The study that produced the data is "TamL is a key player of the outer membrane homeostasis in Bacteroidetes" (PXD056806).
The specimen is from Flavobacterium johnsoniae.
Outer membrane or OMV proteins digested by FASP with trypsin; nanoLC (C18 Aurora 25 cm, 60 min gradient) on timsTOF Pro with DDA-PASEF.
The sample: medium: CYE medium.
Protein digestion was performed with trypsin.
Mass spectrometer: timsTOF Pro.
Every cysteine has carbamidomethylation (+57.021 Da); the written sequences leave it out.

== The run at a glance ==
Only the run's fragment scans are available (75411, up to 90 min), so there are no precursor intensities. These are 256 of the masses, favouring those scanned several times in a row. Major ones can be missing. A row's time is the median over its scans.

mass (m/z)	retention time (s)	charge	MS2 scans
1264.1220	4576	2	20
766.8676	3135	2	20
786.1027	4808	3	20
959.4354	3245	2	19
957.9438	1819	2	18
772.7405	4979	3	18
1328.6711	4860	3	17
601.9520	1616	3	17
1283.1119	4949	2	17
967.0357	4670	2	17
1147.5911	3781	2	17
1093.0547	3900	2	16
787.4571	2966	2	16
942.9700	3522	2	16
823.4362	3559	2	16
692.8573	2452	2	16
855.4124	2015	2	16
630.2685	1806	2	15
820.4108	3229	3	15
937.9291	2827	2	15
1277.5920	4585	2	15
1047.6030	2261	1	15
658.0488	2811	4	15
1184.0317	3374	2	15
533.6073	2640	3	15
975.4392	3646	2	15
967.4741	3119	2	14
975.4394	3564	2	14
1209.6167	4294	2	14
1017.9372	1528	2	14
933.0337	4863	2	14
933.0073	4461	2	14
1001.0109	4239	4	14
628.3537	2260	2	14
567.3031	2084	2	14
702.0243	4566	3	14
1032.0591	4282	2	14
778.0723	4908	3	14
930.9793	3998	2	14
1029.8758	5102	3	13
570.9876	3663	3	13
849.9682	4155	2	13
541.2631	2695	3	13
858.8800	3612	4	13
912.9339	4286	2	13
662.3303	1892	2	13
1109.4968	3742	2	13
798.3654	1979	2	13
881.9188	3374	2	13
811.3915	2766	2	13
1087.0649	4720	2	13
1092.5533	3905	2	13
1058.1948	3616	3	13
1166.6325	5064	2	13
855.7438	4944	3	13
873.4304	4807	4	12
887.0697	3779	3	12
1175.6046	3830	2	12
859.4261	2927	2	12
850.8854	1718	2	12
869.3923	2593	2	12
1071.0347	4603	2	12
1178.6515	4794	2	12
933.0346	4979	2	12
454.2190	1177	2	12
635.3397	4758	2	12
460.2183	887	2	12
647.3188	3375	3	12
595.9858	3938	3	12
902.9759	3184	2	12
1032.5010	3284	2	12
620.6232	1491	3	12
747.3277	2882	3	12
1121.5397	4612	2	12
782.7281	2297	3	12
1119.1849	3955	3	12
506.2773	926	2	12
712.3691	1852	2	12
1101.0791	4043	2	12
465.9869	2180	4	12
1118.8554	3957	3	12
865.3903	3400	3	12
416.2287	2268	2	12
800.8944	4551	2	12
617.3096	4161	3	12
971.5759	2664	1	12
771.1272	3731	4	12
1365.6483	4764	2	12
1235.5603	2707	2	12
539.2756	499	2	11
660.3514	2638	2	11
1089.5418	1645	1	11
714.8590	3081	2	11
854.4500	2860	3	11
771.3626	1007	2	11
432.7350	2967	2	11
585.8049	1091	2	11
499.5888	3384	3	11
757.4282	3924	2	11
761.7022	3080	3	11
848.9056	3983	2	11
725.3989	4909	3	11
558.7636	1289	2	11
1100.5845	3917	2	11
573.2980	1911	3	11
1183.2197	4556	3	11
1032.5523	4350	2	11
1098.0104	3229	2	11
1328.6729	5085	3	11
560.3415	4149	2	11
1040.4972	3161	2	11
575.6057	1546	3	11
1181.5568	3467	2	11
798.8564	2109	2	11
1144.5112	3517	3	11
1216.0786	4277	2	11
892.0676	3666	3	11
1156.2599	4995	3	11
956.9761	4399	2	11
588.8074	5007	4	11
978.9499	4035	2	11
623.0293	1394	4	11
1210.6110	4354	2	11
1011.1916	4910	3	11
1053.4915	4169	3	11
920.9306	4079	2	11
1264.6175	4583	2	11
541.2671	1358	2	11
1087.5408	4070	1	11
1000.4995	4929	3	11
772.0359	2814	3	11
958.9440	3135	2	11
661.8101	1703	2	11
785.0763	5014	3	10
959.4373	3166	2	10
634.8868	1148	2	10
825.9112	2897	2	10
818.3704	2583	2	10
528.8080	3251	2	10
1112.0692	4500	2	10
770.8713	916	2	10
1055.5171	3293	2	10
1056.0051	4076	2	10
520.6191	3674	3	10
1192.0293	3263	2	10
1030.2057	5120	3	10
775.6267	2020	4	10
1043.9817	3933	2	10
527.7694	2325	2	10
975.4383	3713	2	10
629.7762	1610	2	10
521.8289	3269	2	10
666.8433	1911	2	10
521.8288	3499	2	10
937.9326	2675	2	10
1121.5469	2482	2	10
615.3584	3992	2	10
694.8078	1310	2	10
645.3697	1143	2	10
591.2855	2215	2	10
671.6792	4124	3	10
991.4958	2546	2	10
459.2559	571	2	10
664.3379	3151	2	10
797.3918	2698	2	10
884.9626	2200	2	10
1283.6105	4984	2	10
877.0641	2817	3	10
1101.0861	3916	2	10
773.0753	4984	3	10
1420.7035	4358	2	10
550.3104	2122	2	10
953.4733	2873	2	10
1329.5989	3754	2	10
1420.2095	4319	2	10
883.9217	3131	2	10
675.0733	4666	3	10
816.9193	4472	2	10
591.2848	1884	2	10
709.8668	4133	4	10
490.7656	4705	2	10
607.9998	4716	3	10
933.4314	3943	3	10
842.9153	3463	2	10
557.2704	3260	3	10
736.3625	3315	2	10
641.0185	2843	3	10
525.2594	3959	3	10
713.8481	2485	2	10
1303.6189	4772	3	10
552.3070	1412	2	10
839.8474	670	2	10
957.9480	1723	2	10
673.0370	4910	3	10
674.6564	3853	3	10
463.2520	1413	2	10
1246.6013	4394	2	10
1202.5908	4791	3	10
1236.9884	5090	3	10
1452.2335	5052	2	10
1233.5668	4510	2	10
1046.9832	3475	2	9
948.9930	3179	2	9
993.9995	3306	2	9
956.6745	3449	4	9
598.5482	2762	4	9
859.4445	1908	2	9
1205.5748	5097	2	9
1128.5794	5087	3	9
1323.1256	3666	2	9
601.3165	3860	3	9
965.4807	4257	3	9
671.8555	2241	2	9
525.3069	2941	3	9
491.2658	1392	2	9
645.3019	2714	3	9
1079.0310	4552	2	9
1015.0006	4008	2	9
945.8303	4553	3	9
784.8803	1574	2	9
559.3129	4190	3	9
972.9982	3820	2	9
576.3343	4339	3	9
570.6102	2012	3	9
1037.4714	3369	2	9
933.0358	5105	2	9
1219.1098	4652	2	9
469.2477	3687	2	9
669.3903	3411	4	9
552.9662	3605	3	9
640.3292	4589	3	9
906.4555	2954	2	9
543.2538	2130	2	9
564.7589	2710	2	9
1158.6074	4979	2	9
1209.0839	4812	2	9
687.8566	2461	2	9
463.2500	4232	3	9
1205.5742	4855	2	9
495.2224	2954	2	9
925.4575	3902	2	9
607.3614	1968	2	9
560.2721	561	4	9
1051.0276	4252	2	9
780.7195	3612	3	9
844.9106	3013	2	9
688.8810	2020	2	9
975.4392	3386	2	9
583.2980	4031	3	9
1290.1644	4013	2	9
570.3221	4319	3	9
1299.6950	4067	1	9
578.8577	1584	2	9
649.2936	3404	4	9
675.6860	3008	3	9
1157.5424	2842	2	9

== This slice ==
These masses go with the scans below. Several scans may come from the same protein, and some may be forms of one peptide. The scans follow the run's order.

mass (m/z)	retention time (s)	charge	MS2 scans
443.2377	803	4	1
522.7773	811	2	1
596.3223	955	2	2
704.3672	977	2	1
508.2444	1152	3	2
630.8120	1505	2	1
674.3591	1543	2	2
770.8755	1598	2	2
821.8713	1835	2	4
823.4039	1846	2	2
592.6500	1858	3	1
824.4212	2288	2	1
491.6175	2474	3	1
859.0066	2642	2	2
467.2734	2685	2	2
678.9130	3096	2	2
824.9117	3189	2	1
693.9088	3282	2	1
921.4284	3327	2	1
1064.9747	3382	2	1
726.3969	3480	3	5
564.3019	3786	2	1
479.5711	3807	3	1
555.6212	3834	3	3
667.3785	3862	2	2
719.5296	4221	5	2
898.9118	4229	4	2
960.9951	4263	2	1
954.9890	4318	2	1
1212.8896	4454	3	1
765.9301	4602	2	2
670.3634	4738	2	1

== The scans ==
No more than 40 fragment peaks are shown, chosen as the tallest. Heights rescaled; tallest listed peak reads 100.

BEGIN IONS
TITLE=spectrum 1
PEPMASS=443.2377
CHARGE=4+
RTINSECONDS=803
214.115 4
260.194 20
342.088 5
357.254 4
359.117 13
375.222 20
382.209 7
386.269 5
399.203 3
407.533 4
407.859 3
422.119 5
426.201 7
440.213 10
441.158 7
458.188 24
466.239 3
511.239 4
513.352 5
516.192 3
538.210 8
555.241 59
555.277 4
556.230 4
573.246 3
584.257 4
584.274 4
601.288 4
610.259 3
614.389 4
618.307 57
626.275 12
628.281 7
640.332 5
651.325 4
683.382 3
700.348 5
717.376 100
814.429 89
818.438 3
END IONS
Suggested sequence: unknown

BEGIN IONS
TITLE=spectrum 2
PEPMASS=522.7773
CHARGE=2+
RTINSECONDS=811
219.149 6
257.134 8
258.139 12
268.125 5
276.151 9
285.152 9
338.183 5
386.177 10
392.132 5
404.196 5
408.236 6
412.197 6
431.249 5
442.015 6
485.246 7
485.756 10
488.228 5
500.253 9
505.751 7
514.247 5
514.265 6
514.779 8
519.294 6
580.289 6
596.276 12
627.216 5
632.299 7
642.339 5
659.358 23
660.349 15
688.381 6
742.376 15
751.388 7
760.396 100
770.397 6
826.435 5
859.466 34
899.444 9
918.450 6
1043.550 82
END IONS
Suggested sequence: GQVTHFVEK (99%)
From: ABC-2 type transport system ATP-binding protein (SAMN05444388_102630, A0A1M5JP56)
Annotated peaks:
  760.396 y6
  859.466 y7
  659.358 y5
  742.376 y6-H2O
  485.756 y8-NH3^2
  276.151 y2
  285.152 b3
  485.246 internal-VTHF
  751.388 b7-H2O
  514.265 prec-NH3^2
  338.183 internal-VTH
  268.125 b3-NH3

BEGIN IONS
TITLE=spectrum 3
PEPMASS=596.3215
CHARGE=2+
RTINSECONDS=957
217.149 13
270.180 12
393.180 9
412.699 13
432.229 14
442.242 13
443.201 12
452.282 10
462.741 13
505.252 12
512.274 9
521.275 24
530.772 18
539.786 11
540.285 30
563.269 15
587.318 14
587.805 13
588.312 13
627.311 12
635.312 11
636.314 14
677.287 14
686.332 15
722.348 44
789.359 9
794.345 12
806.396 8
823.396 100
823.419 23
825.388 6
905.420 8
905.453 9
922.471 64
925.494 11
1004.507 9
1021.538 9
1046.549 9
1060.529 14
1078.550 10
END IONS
Suggested sequence: IGVVTSNKMDK (99%)
From: Small ribosomal subunit protein uS17 (rpsQ, A0A1M5L8M4)
Annotated peaks:
  823.396 y7
  922.471 y8
  722.348 y6
  521.275 y4
  530.772 y10-H2O^2
  587.318 prec-H2O^2
  1060.529 y10-H2O
  588.312 prec-NH3^2 13C
  587.805 prec-NH3^2
  270.180 b3
  539.786 y10^2
  635.312 y5
  1078.550 y10
  452.282 b5-H2O
  393.180 y3
  905.453 y8-NH3
  1004.507 y9-NH3
  1021.538 y9

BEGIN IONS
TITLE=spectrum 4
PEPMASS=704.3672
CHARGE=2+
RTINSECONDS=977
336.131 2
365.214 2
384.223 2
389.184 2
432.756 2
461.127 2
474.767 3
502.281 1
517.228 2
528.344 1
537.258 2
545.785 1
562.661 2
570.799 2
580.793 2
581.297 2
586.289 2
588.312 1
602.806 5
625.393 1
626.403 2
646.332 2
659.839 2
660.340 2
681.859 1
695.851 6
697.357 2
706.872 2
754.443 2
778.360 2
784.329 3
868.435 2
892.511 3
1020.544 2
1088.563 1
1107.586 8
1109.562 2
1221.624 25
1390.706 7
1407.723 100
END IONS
Suggested sequence: KLGQVVEHESNPA (99%)
From: Large ribosomal subunit protein uL30 (rpmD, A5FN03)
Annotated peaks:
  1407.723 prec
  1221.624 b11
  1107.586 b10
  695.851 prec-NH3^2
  602.806 b11-NH3^2
  1020.544 b9
  754.443 b7
  660.340 b12^2 13C
  384.223 internal-GQVV
  517.228 y5
  659.839 b12^2
  625.393 b6
  545.785 b10-NH3^2

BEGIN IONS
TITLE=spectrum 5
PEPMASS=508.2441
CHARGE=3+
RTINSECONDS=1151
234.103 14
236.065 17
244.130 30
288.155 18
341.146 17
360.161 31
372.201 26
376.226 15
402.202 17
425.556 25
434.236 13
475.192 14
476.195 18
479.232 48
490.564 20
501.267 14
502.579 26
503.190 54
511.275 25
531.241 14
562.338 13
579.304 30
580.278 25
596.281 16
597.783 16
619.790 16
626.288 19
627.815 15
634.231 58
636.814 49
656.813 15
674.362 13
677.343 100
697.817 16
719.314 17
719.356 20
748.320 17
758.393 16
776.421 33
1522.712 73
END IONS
Suggested sequence: SYDHMLVDKSAEK (99%)
From: Small ribosomal subunit protein uS10 (rpsJ, A5FMY2)
Annotated peaks:
  677.343 y6
  634.231 b5
  503.190 b4
  636.814 y11^2
  479.232 y12^3
  776.421 y7
  579.304 y10^2
  502.579 prec-NH3^3
  402.202 internal-DKSA
  758.393 y7-H2O
  627.815 y11-H2O^2
  475.192 a4

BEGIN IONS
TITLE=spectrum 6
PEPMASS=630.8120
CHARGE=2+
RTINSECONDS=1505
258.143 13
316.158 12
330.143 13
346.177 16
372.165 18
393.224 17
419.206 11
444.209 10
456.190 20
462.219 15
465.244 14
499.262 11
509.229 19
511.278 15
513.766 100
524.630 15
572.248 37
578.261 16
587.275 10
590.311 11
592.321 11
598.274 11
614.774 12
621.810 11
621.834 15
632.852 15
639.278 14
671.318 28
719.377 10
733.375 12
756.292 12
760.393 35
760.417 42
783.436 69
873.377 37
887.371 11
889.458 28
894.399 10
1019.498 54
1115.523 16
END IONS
Suggested sequence: SFHEAVSDLQK (99%)
From: Peptidase S45, penicillin amidase (Fjoh_0502, A5FMN7)
Annotated peaks:
  513.766 y9^2
  760.417 y7
  572.248 b5
  873.377 b8
  889.458 y8
  671.318 b6
  372.165 b3
  258.143 y2-NH3
  590.311 y5
  621.810 prec-H2O^2
  444.209 internal-SDLQ

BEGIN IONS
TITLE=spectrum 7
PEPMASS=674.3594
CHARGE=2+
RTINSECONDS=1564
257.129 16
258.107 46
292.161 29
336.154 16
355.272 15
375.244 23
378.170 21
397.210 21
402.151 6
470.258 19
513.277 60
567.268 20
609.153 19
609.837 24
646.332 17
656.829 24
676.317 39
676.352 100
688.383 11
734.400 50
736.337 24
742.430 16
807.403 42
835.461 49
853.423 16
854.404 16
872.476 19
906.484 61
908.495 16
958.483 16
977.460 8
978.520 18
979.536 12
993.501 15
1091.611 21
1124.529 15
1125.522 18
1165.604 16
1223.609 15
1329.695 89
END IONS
Suggested sequence: ADAALAASVFHFK (90%)
From: Imidazole glycerol phosphate synthase subunit HisF (hisF, A5FFX6)
Annotated peaks:
  906.484 y8
  513.277 b6
  835.461 y7
  258.107 b3

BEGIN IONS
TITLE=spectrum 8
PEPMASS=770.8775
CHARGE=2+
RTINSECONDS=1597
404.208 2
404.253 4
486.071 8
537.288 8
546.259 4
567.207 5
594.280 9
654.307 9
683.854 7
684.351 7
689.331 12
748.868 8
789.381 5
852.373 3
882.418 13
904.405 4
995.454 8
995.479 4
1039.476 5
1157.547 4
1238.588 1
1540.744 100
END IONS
Suggested sequence: SSKENIEDYAAVSK (90%)
From: Peptidase S45, penicillin amidase (Fjoh_0502, A5FMN7)
Annotated peaks:
  1540.744 prec
  882.418 y8
  654.307 b12^2
  684.351 y12^2 13C
  683.854 y12^2
  546.259 b5
  404.253 y4
  1238.588 y11

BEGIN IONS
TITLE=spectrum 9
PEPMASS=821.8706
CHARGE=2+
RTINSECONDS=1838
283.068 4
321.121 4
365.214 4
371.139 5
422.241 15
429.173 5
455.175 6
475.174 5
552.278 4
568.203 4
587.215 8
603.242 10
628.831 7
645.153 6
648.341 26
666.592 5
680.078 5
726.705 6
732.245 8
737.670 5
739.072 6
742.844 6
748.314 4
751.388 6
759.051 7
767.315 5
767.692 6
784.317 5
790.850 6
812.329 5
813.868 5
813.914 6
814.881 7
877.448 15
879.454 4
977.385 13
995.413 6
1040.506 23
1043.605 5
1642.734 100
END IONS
Suggested sequence: TGDSNQYQTPEGFAK (99%)
From: Peptidase S45, penicillin amidase (Fjoh_0502, A5FMN7)
Annotated peaks:
  648.341 y6
  1040.506 y9
  422.241 y4
  877.448 y8
  977.385 b9-H2O
  603.242 b6
  995.413 b9
  742.844 y13^2
  475.174 b5
  365.214 y3

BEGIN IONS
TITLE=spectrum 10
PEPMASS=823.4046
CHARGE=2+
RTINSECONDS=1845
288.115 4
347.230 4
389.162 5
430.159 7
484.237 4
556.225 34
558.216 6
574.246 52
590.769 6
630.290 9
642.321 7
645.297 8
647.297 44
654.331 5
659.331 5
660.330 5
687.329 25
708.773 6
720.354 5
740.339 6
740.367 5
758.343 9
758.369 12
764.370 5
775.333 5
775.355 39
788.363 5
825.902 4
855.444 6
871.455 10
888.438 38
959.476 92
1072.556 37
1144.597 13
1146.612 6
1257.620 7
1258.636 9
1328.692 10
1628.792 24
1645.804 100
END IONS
Suggested sequence: TSEANAIAIQGENEAK (90%)
From: Flotillin (SAMN05444388_10855, A0A1M5R9L7)
Annotated peaks:
  1645.804 prec
  959.476 y9
  574.246 b6
  647.297 y6
  775.355 y7
  888.438 y8
  1072.556 y10
  687.329 b7
  758.369 b8
  1328.692 y13
  871.455 b9
  1257.620 y12
  389.162 b4
  764.370 y15-NH3^2
  659.331 a7
  720.354 y14-H2O^2

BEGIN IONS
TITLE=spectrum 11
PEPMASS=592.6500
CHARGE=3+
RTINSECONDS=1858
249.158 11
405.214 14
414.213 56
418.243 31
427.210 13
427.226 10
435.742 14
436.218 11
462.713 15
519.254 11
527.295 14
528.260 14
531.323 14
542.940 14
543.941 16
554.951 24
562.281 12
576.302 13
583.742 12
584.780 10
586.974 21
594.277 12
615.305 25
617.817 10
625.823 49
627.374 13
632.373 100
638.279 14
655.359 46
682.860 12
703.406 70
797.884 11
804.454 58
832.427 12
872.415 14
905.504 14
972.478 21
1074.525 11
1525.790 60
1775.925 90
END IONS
Suggested sequence: LHYIQTDTTATLDRK (99%)
From: N-acetylmuramoyl-L-alanine amidase (SAMN05444388_102522, A0A1M5JGJ9)
Annotated peaks:
  632.373 y5
  1775.925 prec
  703.406 y6
  1525.790 y13
  804.454 y7
  414.213 b3
  655.359 b5
  418.243 y3
  554.951 y14^3
  972.478 b8
  586.974 prec-NH3^3
  905.504 y8
  527.295 b4
  405.214 internal-YIQ
  531.323 y4
  528.260 b9-H2O^2
  427.210 b7-H2O^2
  436.218 b7^2

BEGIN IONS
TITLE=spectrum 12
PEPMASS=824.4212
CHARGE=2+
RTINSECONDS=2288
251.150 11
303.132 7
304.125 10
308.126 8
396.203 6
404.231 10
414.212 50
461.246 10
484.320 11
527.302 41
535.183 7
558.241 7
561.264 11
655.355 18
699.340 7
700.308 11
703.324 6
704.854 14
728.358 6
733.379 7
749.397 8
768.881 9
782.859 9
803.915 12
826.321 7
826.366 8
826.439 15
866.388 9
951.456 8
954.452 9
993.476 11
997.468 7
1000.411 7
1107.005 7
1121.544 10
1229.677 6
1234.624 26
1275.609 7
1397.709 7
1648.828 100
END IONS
Relative to scan 11, the neutral mass is about 128.10 Da lighter. The peaks in common include scan 11's b3, b4 and b5. Moved by the same mass: that scan's y13 to 1397.709 (y12 here).
Suggested sequence: LHYIQTDTTATLDR (90%)
From: N-acetylmuramoyl-L-alanine amidase (SAMN05444388_102522, A0A1M5JGJ9)
Annotated peaks:
  414.212 b3
  527.302 b4
  1234.624 y11
  655.355 b5
  561.264 y10^2
  251.150 b2
  993.476 y9
  1121.544 y10
  954.452 b8-H2O
  699.340 y12^2
  1397.709 y12
  396.203 b3-H2O
  728.358 b13-H2O^2

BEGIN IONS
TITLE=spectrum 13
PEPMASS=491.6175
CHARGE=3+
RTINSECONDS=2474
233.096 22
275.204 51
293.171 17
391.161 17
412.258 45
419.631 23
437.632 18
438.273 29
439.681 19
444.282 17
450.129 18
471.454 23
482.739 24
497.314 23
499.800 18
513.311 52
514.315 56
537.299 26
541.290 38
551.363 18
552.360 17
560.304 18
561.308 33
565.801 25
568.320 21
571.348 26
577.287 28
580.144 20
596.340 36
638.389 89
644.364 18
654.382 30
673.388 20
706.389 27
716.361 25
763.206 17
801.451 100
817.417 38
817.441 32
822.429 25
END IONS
Suggested sequence: KTIDTIYSIYKK (99%)
From: N-acetylmuramoyl-L-alanine amidase (SAMN05444388_102522, A0A1M5JGJ9)
Annotated peaks:
  801.451 y6
  638.389 y5
  275.204 y2
  541.290 b5-H2O
  817.441 b7-H2O
  654.382 b6-H2O
  438.273 y3
  565.801 y9^2
  551.363 y4

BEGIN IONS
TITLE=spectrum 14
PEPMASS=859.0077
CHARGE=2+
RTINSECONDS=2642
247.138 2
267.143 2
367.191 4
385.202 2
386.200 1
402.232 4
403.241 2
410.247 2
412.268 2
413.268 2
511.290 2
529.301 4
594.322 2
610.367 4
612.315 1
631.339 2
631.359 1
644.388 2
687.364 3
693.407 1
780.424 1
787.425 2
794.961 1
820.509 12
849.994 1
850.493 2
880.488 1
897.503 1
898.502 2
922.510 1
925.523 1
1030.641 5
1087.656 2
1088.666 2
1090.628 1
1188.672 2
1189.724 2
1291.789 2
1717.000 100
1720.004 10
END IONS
Suggested sequence: TTGAVVTGPIPLPTHKK (90%)
From: Small ribosomal subunit protein uS10 (rpsJ, A5FMY2)
Annotated peaks:
  1717.000 prec
  820.509 y7
  1030.641 y9
  529.301 b6
  610.367 y5
  687.364 b8
  511.290 b6-H2O
  1088.666 y10 13C
  1087.656 y10
  850.493 prec-NH3^2
  644.388 y12^2
  412.268 y3
  849.994 prec-H2O^2
  897.503 b10

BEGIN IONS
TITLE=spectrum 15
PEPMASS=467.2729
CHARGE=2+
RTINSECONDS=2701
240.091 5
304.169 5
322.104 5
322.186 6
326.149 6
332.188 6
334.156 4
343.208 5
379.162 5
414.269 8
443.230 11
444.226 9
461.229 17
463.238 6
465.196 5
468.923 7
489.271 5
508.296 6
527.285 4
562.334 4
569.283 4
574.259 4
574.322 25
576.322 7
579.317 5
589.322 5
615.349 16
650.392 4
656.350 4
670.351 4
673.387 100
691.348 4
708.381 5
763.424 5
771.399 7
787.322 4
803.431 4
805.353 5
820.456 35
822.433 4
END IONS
Suggested sequence: unassigned

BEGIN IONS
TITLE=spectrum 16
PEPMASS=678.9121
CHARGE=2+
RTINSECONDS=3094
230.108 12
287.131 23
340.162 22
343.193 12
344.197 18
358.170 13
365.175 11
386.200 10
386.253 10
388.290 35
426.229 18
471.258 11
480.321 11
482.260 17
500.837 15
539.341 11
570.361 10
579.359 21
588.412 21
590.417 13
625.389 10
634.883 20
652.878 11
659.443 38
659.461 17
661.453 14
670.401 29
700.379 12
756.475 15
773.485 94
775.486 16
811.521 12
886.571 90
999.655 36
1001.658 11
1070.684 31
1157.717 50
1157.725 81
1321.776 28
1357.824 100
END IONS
Suggested sequence: AQSALLNASILKK (99%)
From: Succinate dehydrogenase / fumarate reductase cytochrome b subunit (SAMN05444388_109142, A0A1M5S6T2)
Annotated peaks:
  773.485 y7
  886.571 y8
  1157.725 y11
  659.443 y6
  999.655 y9
  388.290 y3
  1070.684 y10
  670.401 prec-NH3^2
  287.131 b3
  340.162 b4-H2O
  579.359 y11^2
  588.412 y5
  634.883 y12-NH3^2
  358.170 b4
  471.258 b5
  386.200 internal-LNAS
  570.361 y11-H2O^2

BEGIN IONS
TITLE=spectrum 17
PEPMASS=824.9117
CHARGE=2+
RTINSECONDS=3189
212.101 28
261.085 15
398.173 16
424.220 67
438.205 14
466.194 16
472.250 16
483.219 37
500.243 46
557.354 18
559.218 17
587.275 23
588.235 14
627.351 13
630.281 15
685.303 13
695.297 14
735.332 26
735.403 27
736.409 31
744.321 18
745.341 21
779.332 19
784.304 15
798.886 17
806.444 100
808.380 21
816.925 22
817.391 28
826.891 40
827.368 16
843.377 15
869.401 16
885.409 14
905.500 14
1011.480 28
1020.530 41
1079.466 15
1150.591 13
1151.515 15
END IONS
Suggested sequence: GTNNLEDVAPTIYNK (99%)
From: Peptidase S45, penicillin amidase (Fjoh_0502, A5FMN7)
Annotated peaks:
  806.444 y7
  424.220 y3
  500.243 b5
  1020.530 y9
  483.219 b5-NH3
  1011.480 b10
  735.403 y6
  744.321 b7
  472.250 a5
  843.377 b8
  905.500 y8

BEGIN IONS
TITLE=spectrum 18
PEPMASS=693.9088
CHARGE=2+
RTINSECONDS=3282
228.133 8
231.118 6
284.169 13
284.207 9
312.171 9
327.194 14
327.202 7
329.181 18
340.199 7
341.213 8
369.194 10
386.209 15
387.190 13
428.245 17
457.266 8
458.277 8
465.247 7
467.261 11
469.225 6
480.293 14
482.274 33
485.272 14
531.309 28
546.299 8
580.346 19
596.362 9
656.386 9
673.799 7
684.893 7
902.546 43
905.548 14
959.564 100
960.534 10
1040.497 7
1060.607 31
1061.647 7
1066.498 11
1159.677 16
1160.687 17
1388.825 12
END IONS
Suggested sequence: GAVVTGPIPLPTHK (90%)
From: Small ribosomal subunit protein uS10 (rpsJ, A5FMY2)
Annotated peaks:
  959.564 y9
  902.546 y8
  482.274 y4
  1060.607 y10
  580.346 y11^2
  428.245 b5
  1160.687 y11 13C
  1159.677 y11
  480.293 y9^2
  485.272 b6
  905.548 b10
  284.169 y2
  467.261 b6-H2O
  656.386 y13-H2O^2
  228.133 b3
  546.299 internal-PLPTH
  327.202 b4
  465.247 y4-NH3
  684.893 prec-H2O^2

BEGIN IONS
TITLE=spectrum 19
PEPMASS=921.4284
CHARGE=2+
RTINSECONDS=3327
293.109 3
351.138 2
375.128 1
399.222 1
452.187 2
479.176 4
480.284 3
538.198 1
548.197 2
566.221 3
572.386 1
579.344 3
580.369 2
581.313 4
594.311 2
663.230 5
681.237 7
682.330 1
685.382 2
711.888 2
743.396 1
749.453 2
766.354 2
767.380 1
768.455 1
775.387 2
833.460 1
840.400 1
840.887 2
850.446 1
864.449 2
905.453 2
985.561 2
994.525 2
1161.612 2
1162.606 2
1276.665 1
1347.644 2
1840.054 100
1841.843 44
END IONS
Suggested sequence: YEGESDPADEAVVYGIK (90%)
From: Phosphoribosylpyrophosphate synthetase (SAMN05444388_11410, A0A1M5UIV9)
Annotated peaks:
  1841.843 prec
  681.237 b6
  663.230 b6-H2O
  581.313 y11^2
  479.176 b4
  566.221 b5
  480.284 y4
  579.344 y5
  293.109 b2
  775.387 y15^2
  548.197 b5-H2O
  1161.612 y11
  1162.606 y11 13C
  749.453 y7
  766.354 y15-H2O^2
  682.330 y13^2
  1276.665 y12

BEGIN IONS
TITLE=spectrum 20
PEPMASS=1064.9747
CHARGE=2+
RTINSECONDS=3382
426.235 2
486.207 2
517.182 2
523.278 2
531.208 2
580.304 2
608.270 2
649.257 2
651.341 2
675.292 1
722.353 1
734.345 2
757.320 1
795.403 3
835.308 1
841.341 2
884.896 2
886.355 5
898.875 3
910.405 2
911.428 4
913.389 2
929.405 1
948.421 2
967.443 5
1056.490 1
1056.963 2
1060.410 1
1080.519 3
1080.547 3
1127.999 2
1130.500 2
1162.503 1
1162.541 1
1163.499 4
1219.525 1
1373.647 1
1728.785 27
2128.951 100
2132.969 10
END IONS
Suggested sequence: VDGEPCVEYLGN[Deamidated]GSAGNYVK (98%)
From: 6-phosphogluconate dehydrogenase, decarboxylating (Fjoh_4799, A5FAH3)
Annotated peaks:
  1728.785 y16
  886.355 b8
  967.443 y10
  1080.519 y11
  795.403 y8
  649.257 internal-PCVEY
  523.278 y4
  910.405 y9
  651.341 y6
  580.304 y5
  757.320 b7
  1162.503 b10
  1219.525 b11
  929.405 y17^2

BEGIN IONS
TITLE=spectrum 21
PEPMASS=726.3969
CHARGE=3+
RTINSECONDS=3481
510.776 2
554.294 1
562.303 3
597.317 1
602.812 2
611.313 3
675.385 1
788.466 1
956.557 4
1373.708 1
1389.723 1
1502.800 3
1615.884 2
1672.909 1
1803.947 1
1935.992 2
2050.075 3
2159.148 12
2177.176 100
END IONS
Suggested sequence: KLGQVVEHESNPAILGMINK (90%)
From: Large ribosomal subunit protein uL30 (rpmD, A5FN03)
Annotated peaks:
  2177.176 prec
  956.557 y9
  611.313 b11^2
  1502.800 b14
  562.303 y5
  510.776 b9^2
  1615.884 b15
  602.812 b11-NH3^2
  1935.992 y18
  1803.947 b17
  788.466 y7
  675.385 y6
  554.294 b10^2
  1389.723 b13
  1672.909 b16

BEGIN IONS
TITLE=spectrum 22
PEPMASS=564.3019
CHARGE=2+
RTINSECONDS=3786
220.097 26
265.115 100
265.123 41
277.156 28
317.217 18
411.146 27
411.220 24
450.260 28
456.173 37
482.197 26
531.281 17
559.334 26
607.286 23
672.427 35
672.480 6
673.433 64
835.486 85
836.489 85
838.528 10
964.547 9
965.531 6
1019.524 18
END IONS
Suggested sequence: YEYIIELGK (99%)
From: Cysteine desulfuration protein SufE (SAMN05444388_101766, A0A1M5H9Z7)
Annotated peaks:
  265.115 a2
  835.486 y7
  836.489 y7 13C
  456.173 b3
  672.427 y6
  317.217 y3
  964.547 y8

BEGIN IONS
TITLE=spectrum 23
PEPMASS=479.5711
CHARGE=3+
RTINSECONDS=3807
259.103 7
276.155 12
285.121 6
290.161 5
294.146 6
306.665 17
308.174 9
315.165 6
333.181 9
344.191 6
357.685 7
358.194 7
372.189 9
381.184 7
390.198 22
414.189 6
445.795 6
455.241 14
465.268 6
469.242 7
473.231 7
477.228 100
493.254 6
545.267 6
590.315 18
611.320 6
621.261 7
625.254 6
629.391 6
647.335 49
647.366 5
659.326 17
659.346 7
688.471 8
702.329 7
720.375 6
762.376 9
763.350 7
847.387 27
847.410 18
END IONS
Suggested sequence: GIHFFGMGISGGEK (99%)
From: 6-phosphogluconate dehydrogenase, decarboxylating (Fjoh_4799, A5FAH3)
Annotated peaks:
  477.228 y5
  647.335 y7
  847.387 b8
  390.198 y4
  590.315 y6
  659.326 b6
  455.241 b4
  276.155 y2
  372.189 y4-H2O
  308.174 b3
  333.181 y3
  381.184 y8-NH3^2
  315.165 y3-H2O
  290.161 b3-H2O

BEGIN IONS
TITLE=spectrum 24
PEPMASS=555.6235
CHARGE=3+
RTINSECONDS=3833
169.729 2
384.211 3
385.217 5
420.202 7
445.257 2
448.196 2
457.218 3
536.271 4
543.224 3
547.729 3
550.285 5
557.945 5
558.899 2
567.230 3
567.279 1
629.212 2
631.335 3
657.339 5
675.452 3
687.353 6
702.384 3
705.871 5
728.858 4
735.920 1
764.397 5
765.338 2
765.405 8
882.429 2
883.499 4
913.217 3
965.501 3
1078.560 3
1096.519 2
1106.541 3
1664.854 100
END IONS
Suggested sequence: HGPIMNDLLDRLDR (90%)
From: Peptidase S45, penicillin amidase (Fjoh_0502, A5FMN7)
Annotated peaks:
  1664.854 prec
  687.353 y11^2
  764.397 y13^2
  385.217 y3-H2O
  657.339 y5-NH3
  883.499 y7-NH3
  536.271 b5
  1106.541 b10
  765.338 b7

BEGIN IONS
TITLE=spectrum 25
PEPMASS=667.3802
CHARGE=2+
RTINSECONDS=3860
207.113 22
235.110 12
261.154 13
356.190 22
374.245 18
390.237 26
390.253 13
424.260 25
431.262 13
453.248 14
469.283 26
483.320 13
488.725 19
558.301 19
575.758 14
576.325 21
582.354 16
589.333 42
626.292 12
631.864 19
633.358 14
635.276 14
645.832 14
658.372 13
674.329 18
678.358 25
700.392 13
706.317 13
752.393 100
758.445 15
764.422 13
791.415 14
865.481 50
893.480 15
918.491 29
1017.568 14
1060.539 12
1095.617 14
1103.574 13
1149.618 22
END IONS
Suggested sequence: AIGNLLYSQLNK (99%)
From: GDSL-like Lipase/Acylhydrolase family protein (SAMN05444388_103231, A0A1M5KVJ9)
Annotated peaks:
  752.393 y6
  865.481 y7
  589.333 y5
  390.237 internal-LLY
  469.283 b5
  356.190 b4
  1149.618 y10
  631.864 y11^2
  374.245 y3
  582.354 b6
  261.154 y2
  658.372 prec-H2O^2

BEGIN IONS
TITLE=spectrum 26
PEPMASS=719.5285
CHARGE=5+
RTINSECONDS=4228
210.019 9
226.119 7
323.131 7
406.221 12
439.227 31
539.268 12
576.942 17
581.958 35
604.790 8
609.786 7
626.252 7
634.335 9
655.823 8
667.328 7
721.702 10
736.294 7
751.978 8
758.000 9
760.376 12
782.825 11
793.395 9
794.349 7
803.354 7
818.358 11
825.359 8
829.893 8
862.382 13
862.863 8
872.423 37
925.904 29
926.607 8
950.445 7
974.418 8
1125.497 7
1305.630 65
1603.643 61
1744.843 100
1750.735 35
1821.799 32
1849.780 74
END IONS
Suggested sequence: WPYDYSNPNHDVDFVPQNVPMKEGEEVLHH via the M+1 peak (30%); or WPYDYSN[Deamidated]PNHDVDFVPQNVPMKEGEEVLHH (15%); or WPYDYSNPN[Deamidated]HDVDFVPQNVPMKEGEEVLHH (15%); or WPYDYSNPNHDVDFVPQN[Deamidated]VPMKEGEEVLHH (15%)
From: Cytochrome c oxidase subunit I (BKM63_09205, A0A1J7CNE1), if the peptide is right
Annotated peaks (best match):
  1849.780 b15
  1305.630 y11
  1603.643 b13
  872.423 y15^2
  581.958 y15^3
  1750.735 b14
  1821.799 a15
  439.227 internal-VPQN
  406.221 y3
  539.268 y9^2
  634.335 y5
  604.790 y10^2
  736.294 b12-NH3^2
  667.328 internal-PQNVPM
  226.119 internal-PQ

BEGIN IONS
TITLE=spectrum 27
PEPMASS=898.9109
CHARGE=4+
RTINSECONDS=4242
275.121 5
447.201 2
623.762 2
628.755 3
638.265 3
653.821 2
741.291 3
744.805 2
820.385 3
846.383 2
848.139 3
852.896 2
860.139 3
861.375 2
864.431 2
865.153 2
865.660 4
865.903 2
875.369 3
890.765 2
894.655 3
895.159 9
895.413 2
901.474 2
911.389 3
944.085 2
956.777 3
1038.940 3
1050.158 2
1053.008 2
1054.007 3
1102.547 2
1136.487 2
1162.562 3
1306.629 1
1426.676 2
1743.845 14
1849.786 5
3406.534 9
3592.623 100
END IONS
Suggested sequence: WPYDYSNPNHDVDFVPQNVPMKEGEEVLHH (90%)
From: Cytochrome c oxidase subunit I (BKM63_09205, A0A1J7CNE1)
Annotated peaks:
  3592.623 prec
  1743.845 y15
  3406.534 y29
  1849.786 b15
  275.121 y2-H2O
  820.385 y7
  894.655 prec-NH3^4
  956.777 y25^3
  628.755 b10-H2O^2
  944.085 b24^3
  1053.008 y18^2
  744.805 b12^2
  447.201 b3
  1102.547 y19^2

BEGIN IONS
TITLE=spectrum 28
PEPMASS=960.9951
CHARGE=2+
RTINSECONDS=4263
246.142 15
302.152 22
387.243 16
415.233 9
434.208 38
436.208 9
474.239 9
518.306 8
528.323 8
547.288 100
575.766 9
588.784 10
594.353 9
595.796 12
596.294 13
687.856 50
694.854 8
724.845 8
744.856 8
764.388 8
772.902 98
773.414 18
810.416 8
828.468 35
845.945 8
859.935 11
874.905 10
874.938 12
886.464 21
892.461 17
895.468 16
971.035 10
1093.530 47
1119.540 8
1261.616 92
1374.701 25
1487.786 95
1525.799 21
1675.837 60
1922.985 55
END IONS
Suggested sequence: LGQVVEHESNPAILGMIN (90%)
From: Large ribosomal subunit protein uL30 (rpmD, A5FN03)
Annotated peaks:
  547.288 y5
  772.902 b15^2
  1487.786 b14
  1261.616 b12
  1675.837 b16
  687.856 b13^2
  1093.530 b10
  434.208 y4
  828.468 y8
  1374.701 b13
  302.152 internal-LGM
  886.464 b17-NH3^2
  892.461 b8
  246.142 y2
  596.294 b11^2 13C
  595.796 b11^2
  764.388 b15-NH3^2

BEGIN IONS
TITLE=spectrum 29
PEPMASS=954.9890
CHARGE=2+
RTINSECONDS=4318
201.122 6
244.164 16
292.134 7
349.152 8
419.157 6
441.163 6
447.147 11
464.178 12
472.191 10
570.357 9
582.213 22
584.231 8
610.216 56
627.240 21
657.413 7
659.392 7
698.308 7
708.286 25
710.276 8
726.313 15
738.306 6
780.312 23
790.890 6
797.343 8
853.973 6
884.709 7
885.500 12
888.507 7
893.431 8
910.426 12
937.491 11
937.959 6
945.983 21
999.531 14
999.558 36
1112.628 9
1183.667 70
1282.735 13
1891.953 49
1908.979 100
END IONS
Suggested sequence: QYGDYVALNEVSLNVPK (99%)
From: ABC-2 type transport system ATP-binding protein (SAMN05444388_102630, A0A1M5JP56)
Annotated peaks:
  1908.979 prec
  1183.667 y11
  610.216 b5-NH3
  999.558 y9
  708.286 b6-H2O
  780.312 b7-NH3
  945.983 prec-H2O^2
  627.240 b5
  244.164 y2
  726.313 b6
  1282.735 y12
  885.500 y8
  464.178 b4
  910.426 b8
  447.147 b4-NH3
  570.357 y5
  1112.628 y10
  797.343 b7
  349.152 b3
  292.134 b2
  201.122 internal-SL

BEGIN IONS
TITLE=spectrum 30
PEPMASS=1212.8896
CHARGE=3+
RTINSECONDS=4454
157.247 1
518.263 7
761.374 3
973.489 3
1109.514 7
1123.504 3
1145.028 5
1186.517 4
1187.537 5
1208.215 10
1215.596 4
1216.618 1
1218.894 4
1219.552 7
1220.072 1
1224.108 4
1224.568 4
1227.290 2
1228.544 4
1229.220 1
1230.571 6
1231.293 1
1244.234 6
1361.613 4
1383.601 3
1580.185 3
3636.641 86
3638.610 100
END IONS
Suggested sequence: not identified

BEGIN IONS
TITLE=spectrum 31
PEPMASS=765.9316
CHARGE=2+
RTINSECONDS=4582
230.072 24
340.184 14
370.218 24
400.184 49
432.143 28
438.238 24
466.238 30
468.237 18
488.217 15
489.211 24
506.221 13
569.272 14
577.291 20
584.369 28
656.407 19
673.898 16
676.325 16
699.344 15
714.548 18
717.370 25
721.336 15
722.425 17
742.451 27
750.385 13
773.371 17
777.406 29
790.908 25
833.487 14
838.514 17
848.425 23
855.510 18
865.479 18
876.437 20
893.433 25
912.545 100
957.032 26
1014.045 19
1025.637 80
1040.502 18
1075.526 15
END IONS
Suggested sequence: DNLYIGLSAPNLLK (90%)
From: Type IX secretion system membrane protein PorP/SprF (Fjoh_2274, A5FHL6)
Annotated peaks:
  912.545 y9
  1025.637 y10
  584.369 y5
  742.451 y7
  230.072 b2
  876.437 b8
  855.510 y8
  676.325 b6
  488.217 b4-H2O
  506.221 b4

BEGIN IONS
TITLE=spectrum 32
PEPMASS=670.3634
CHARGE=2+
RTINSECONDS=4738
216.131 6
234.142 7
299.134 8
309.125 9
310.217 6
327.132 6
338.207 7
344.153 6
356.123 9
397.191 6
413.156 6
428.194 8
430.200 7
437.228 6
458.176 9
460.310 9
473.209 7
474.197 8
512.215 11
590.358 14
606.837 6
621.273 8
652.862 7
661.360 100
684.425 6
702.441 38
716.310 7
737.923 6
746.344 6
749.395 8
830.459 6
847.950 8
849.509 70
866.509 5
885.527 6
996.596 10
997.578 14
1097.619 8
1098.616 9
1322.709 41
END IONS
Suggested sequence: QNTFFLELLSK (99%)
From: Glycosyltransferase involved in cell wall bisynthesis (SAMN05444388_105258, A0A1M5P838)
Annotated peaks:
  661.360 prec-H2O^2
  849.509 y7
  702.441 y6
  996.596 y8
  1098.616 y9 13C
  460.310 y4
  474.197 b4-NH3
  1097.619 y9
  621.273 b5-NH3
  234.142 y2
  473.209 b4-H2O
  216.131 y2-H2O
  327.132 b3-NH3
  344.153 b3
  684.425 y6-H2O

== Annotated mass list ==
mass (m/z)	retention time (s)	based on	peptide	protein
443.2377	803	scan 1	unknown	-
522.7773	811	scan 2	GQVTHFVEK	ABC-2 type transport system ATP-binding protein (A0A1M5JP56)
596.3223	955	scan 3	IGVVTSNKMDK	rpsQ
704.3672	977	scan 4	KLGQVVEHESNPA	rpmD
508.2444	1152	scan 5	SYDHMLVDKSAEK	rpsJ
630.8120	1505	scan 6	SFHEAVSDLQK	Peptidase S45, penicillin amidase (A5FMN7)
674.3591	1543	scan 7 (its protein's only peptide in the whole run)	ADAALAASVFHFK	hisF (rests on one peptide)
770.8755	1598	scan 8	SSKENIEDYAAVSK	Peptidase S45, penicillin amidase (A5FMN7)
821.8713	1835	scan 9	TGDSNQYQTPEGFAK	Peptidase S45, penicillin amidase (A5FMN7)
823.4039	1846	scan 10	TSEANAIAIQGENEAK	Flotillin (A0A1M5R9L7)
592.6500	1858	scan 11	LHYIQTDTTATLDRK	N-acetylmuramoyl-L-alanine amidase (A0A1M5JGJ9)
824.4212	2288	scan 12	LHYIQTDTTATLDR	N-acetylmuramoyl-L-alanine amidase (A0A1M5JGJ9)
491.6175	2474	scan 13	KTIDTIYSIYKK	N-acetylmuramoyl-L-alanine amidase (A0A1M5JGJ9)
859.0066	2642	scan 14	TTGAVVTGPIPLPTHKK	rpsJ
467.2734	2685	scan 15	unknown	-
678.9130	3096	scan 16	AQSALLNASILKK	Succinate dehydrogenase / fumarate reductase cytochrome b subunit (A0A1M5S6T2)
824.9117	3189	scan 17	GTNNLEDVAPTIYNK	Peptidase S45, penicillin amidase (A5FMN7)
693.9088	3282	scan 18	GAVVTGPIPLPTHK	rpsJ
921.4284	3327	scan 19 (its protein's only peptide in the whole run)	YEGESDPADEAVVYGIK	Phosphoribosylpyrophosphate synthetase (A0A1M5UIV9) (rests on one peptide)
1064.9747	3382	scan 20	VDGEPCVEYLGN[Deamidated]GSAGNYVK	6-phosphogluconate dehydrogenase, decarboxylating (A5FAH3)
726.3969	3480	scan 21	KLGQVVEHESNPAILGMINK	rpmD
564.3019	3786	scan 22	YEYIIELGK	Cysteine desulfuration protein SufE (A0A1M5H9Z7)
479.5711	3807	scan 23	GIHFFGMGISGGEK	6-phosphogluconate dehydrogenase, decarboxylating (A5FAH3)
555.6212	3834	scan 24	HGPIMNDLLDRLDR	Peptidase S45, penicillin amidase (A5FMN7)
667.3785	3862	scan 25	AIGNLLYSQLNK	GDSL-like Lipase/Acylhydrolase family protein (A0A1M5KVJ9)
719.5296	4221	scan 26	WPYDYSNPNHDVDFVPQNVPMKEGEEVLHH via the M+1 peak (only a guess)	Cytochrome c oxidase subunit I (A0A1J7CNE1), if the peptide is right
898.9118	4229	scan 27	WPYDYSNPNHDVDFVPQNVPMKEGEEVLHH	Cytochrome c oxidase subunit I (A0A1J7CNE1)
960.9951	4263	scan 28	LGQVVEHESNPAILGMIN	rpmD
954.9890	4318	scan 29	QYGDYVALNEVSLNVPK	ABC-2 type transport system ATP-binding protein (A0A1M5JP56)
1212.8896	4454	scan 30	unknown	-
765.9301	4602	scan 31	DNLYIGLSAPNLLK	Type IX secretion system membrane protein PorP/SprF (A5FHL6)
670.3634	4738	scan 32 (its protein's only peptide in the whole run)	QNTFFLELLSK	Glycosyltransferase involved in cell wall bisynthesis (A0A1M5P838) (rests on one peptide)

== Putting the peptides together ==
- Scans 2 and 29: 2 peptides of ABC-2 type transport system ATP-binding protein (SAMN05444388_102630, A0A1M5JP56). These scans cover residues 13-29 and 284-292 of its 309 residues.
- Scans 4, 21 and 28: 3 peptides of Large ribosomal subunit protein uL30 (rpmD, A5FN03). These scans cover residues 30-49 of its 60 residues.
- Scans 5, 14 and 18: 3 peptides of Small ribosomal subunit protein uS10 (rpsJ, A5FMY2). These scans cover residues 11-23 and 30-46 of its 101 residues.
- Scans 6, 8, 9, 17 and 24: 5 peptides of Peptidase S45, penicillin amidase (Fjoh_0502, A5FMN7). These scans cover residues 218-231, 331-345, 370-383, 576-590 and 653-663 of its 795 residues.
- Scans 11, 12 and 13: 3 peptides of N-acetylmuramoyl-L-alanine amidase (SAMN05444388_102522, A0A1M5JGJ9). These scans cover residues 273-298 of its 301 residues.
- Scans 20 and 23: 2 peptides of 6-phosphogluconate dehydrogenase, decarboxylating (Fjoh_4799, A5FAH3). These scans cover residues 120-133 and 164-183 of its 469 residues.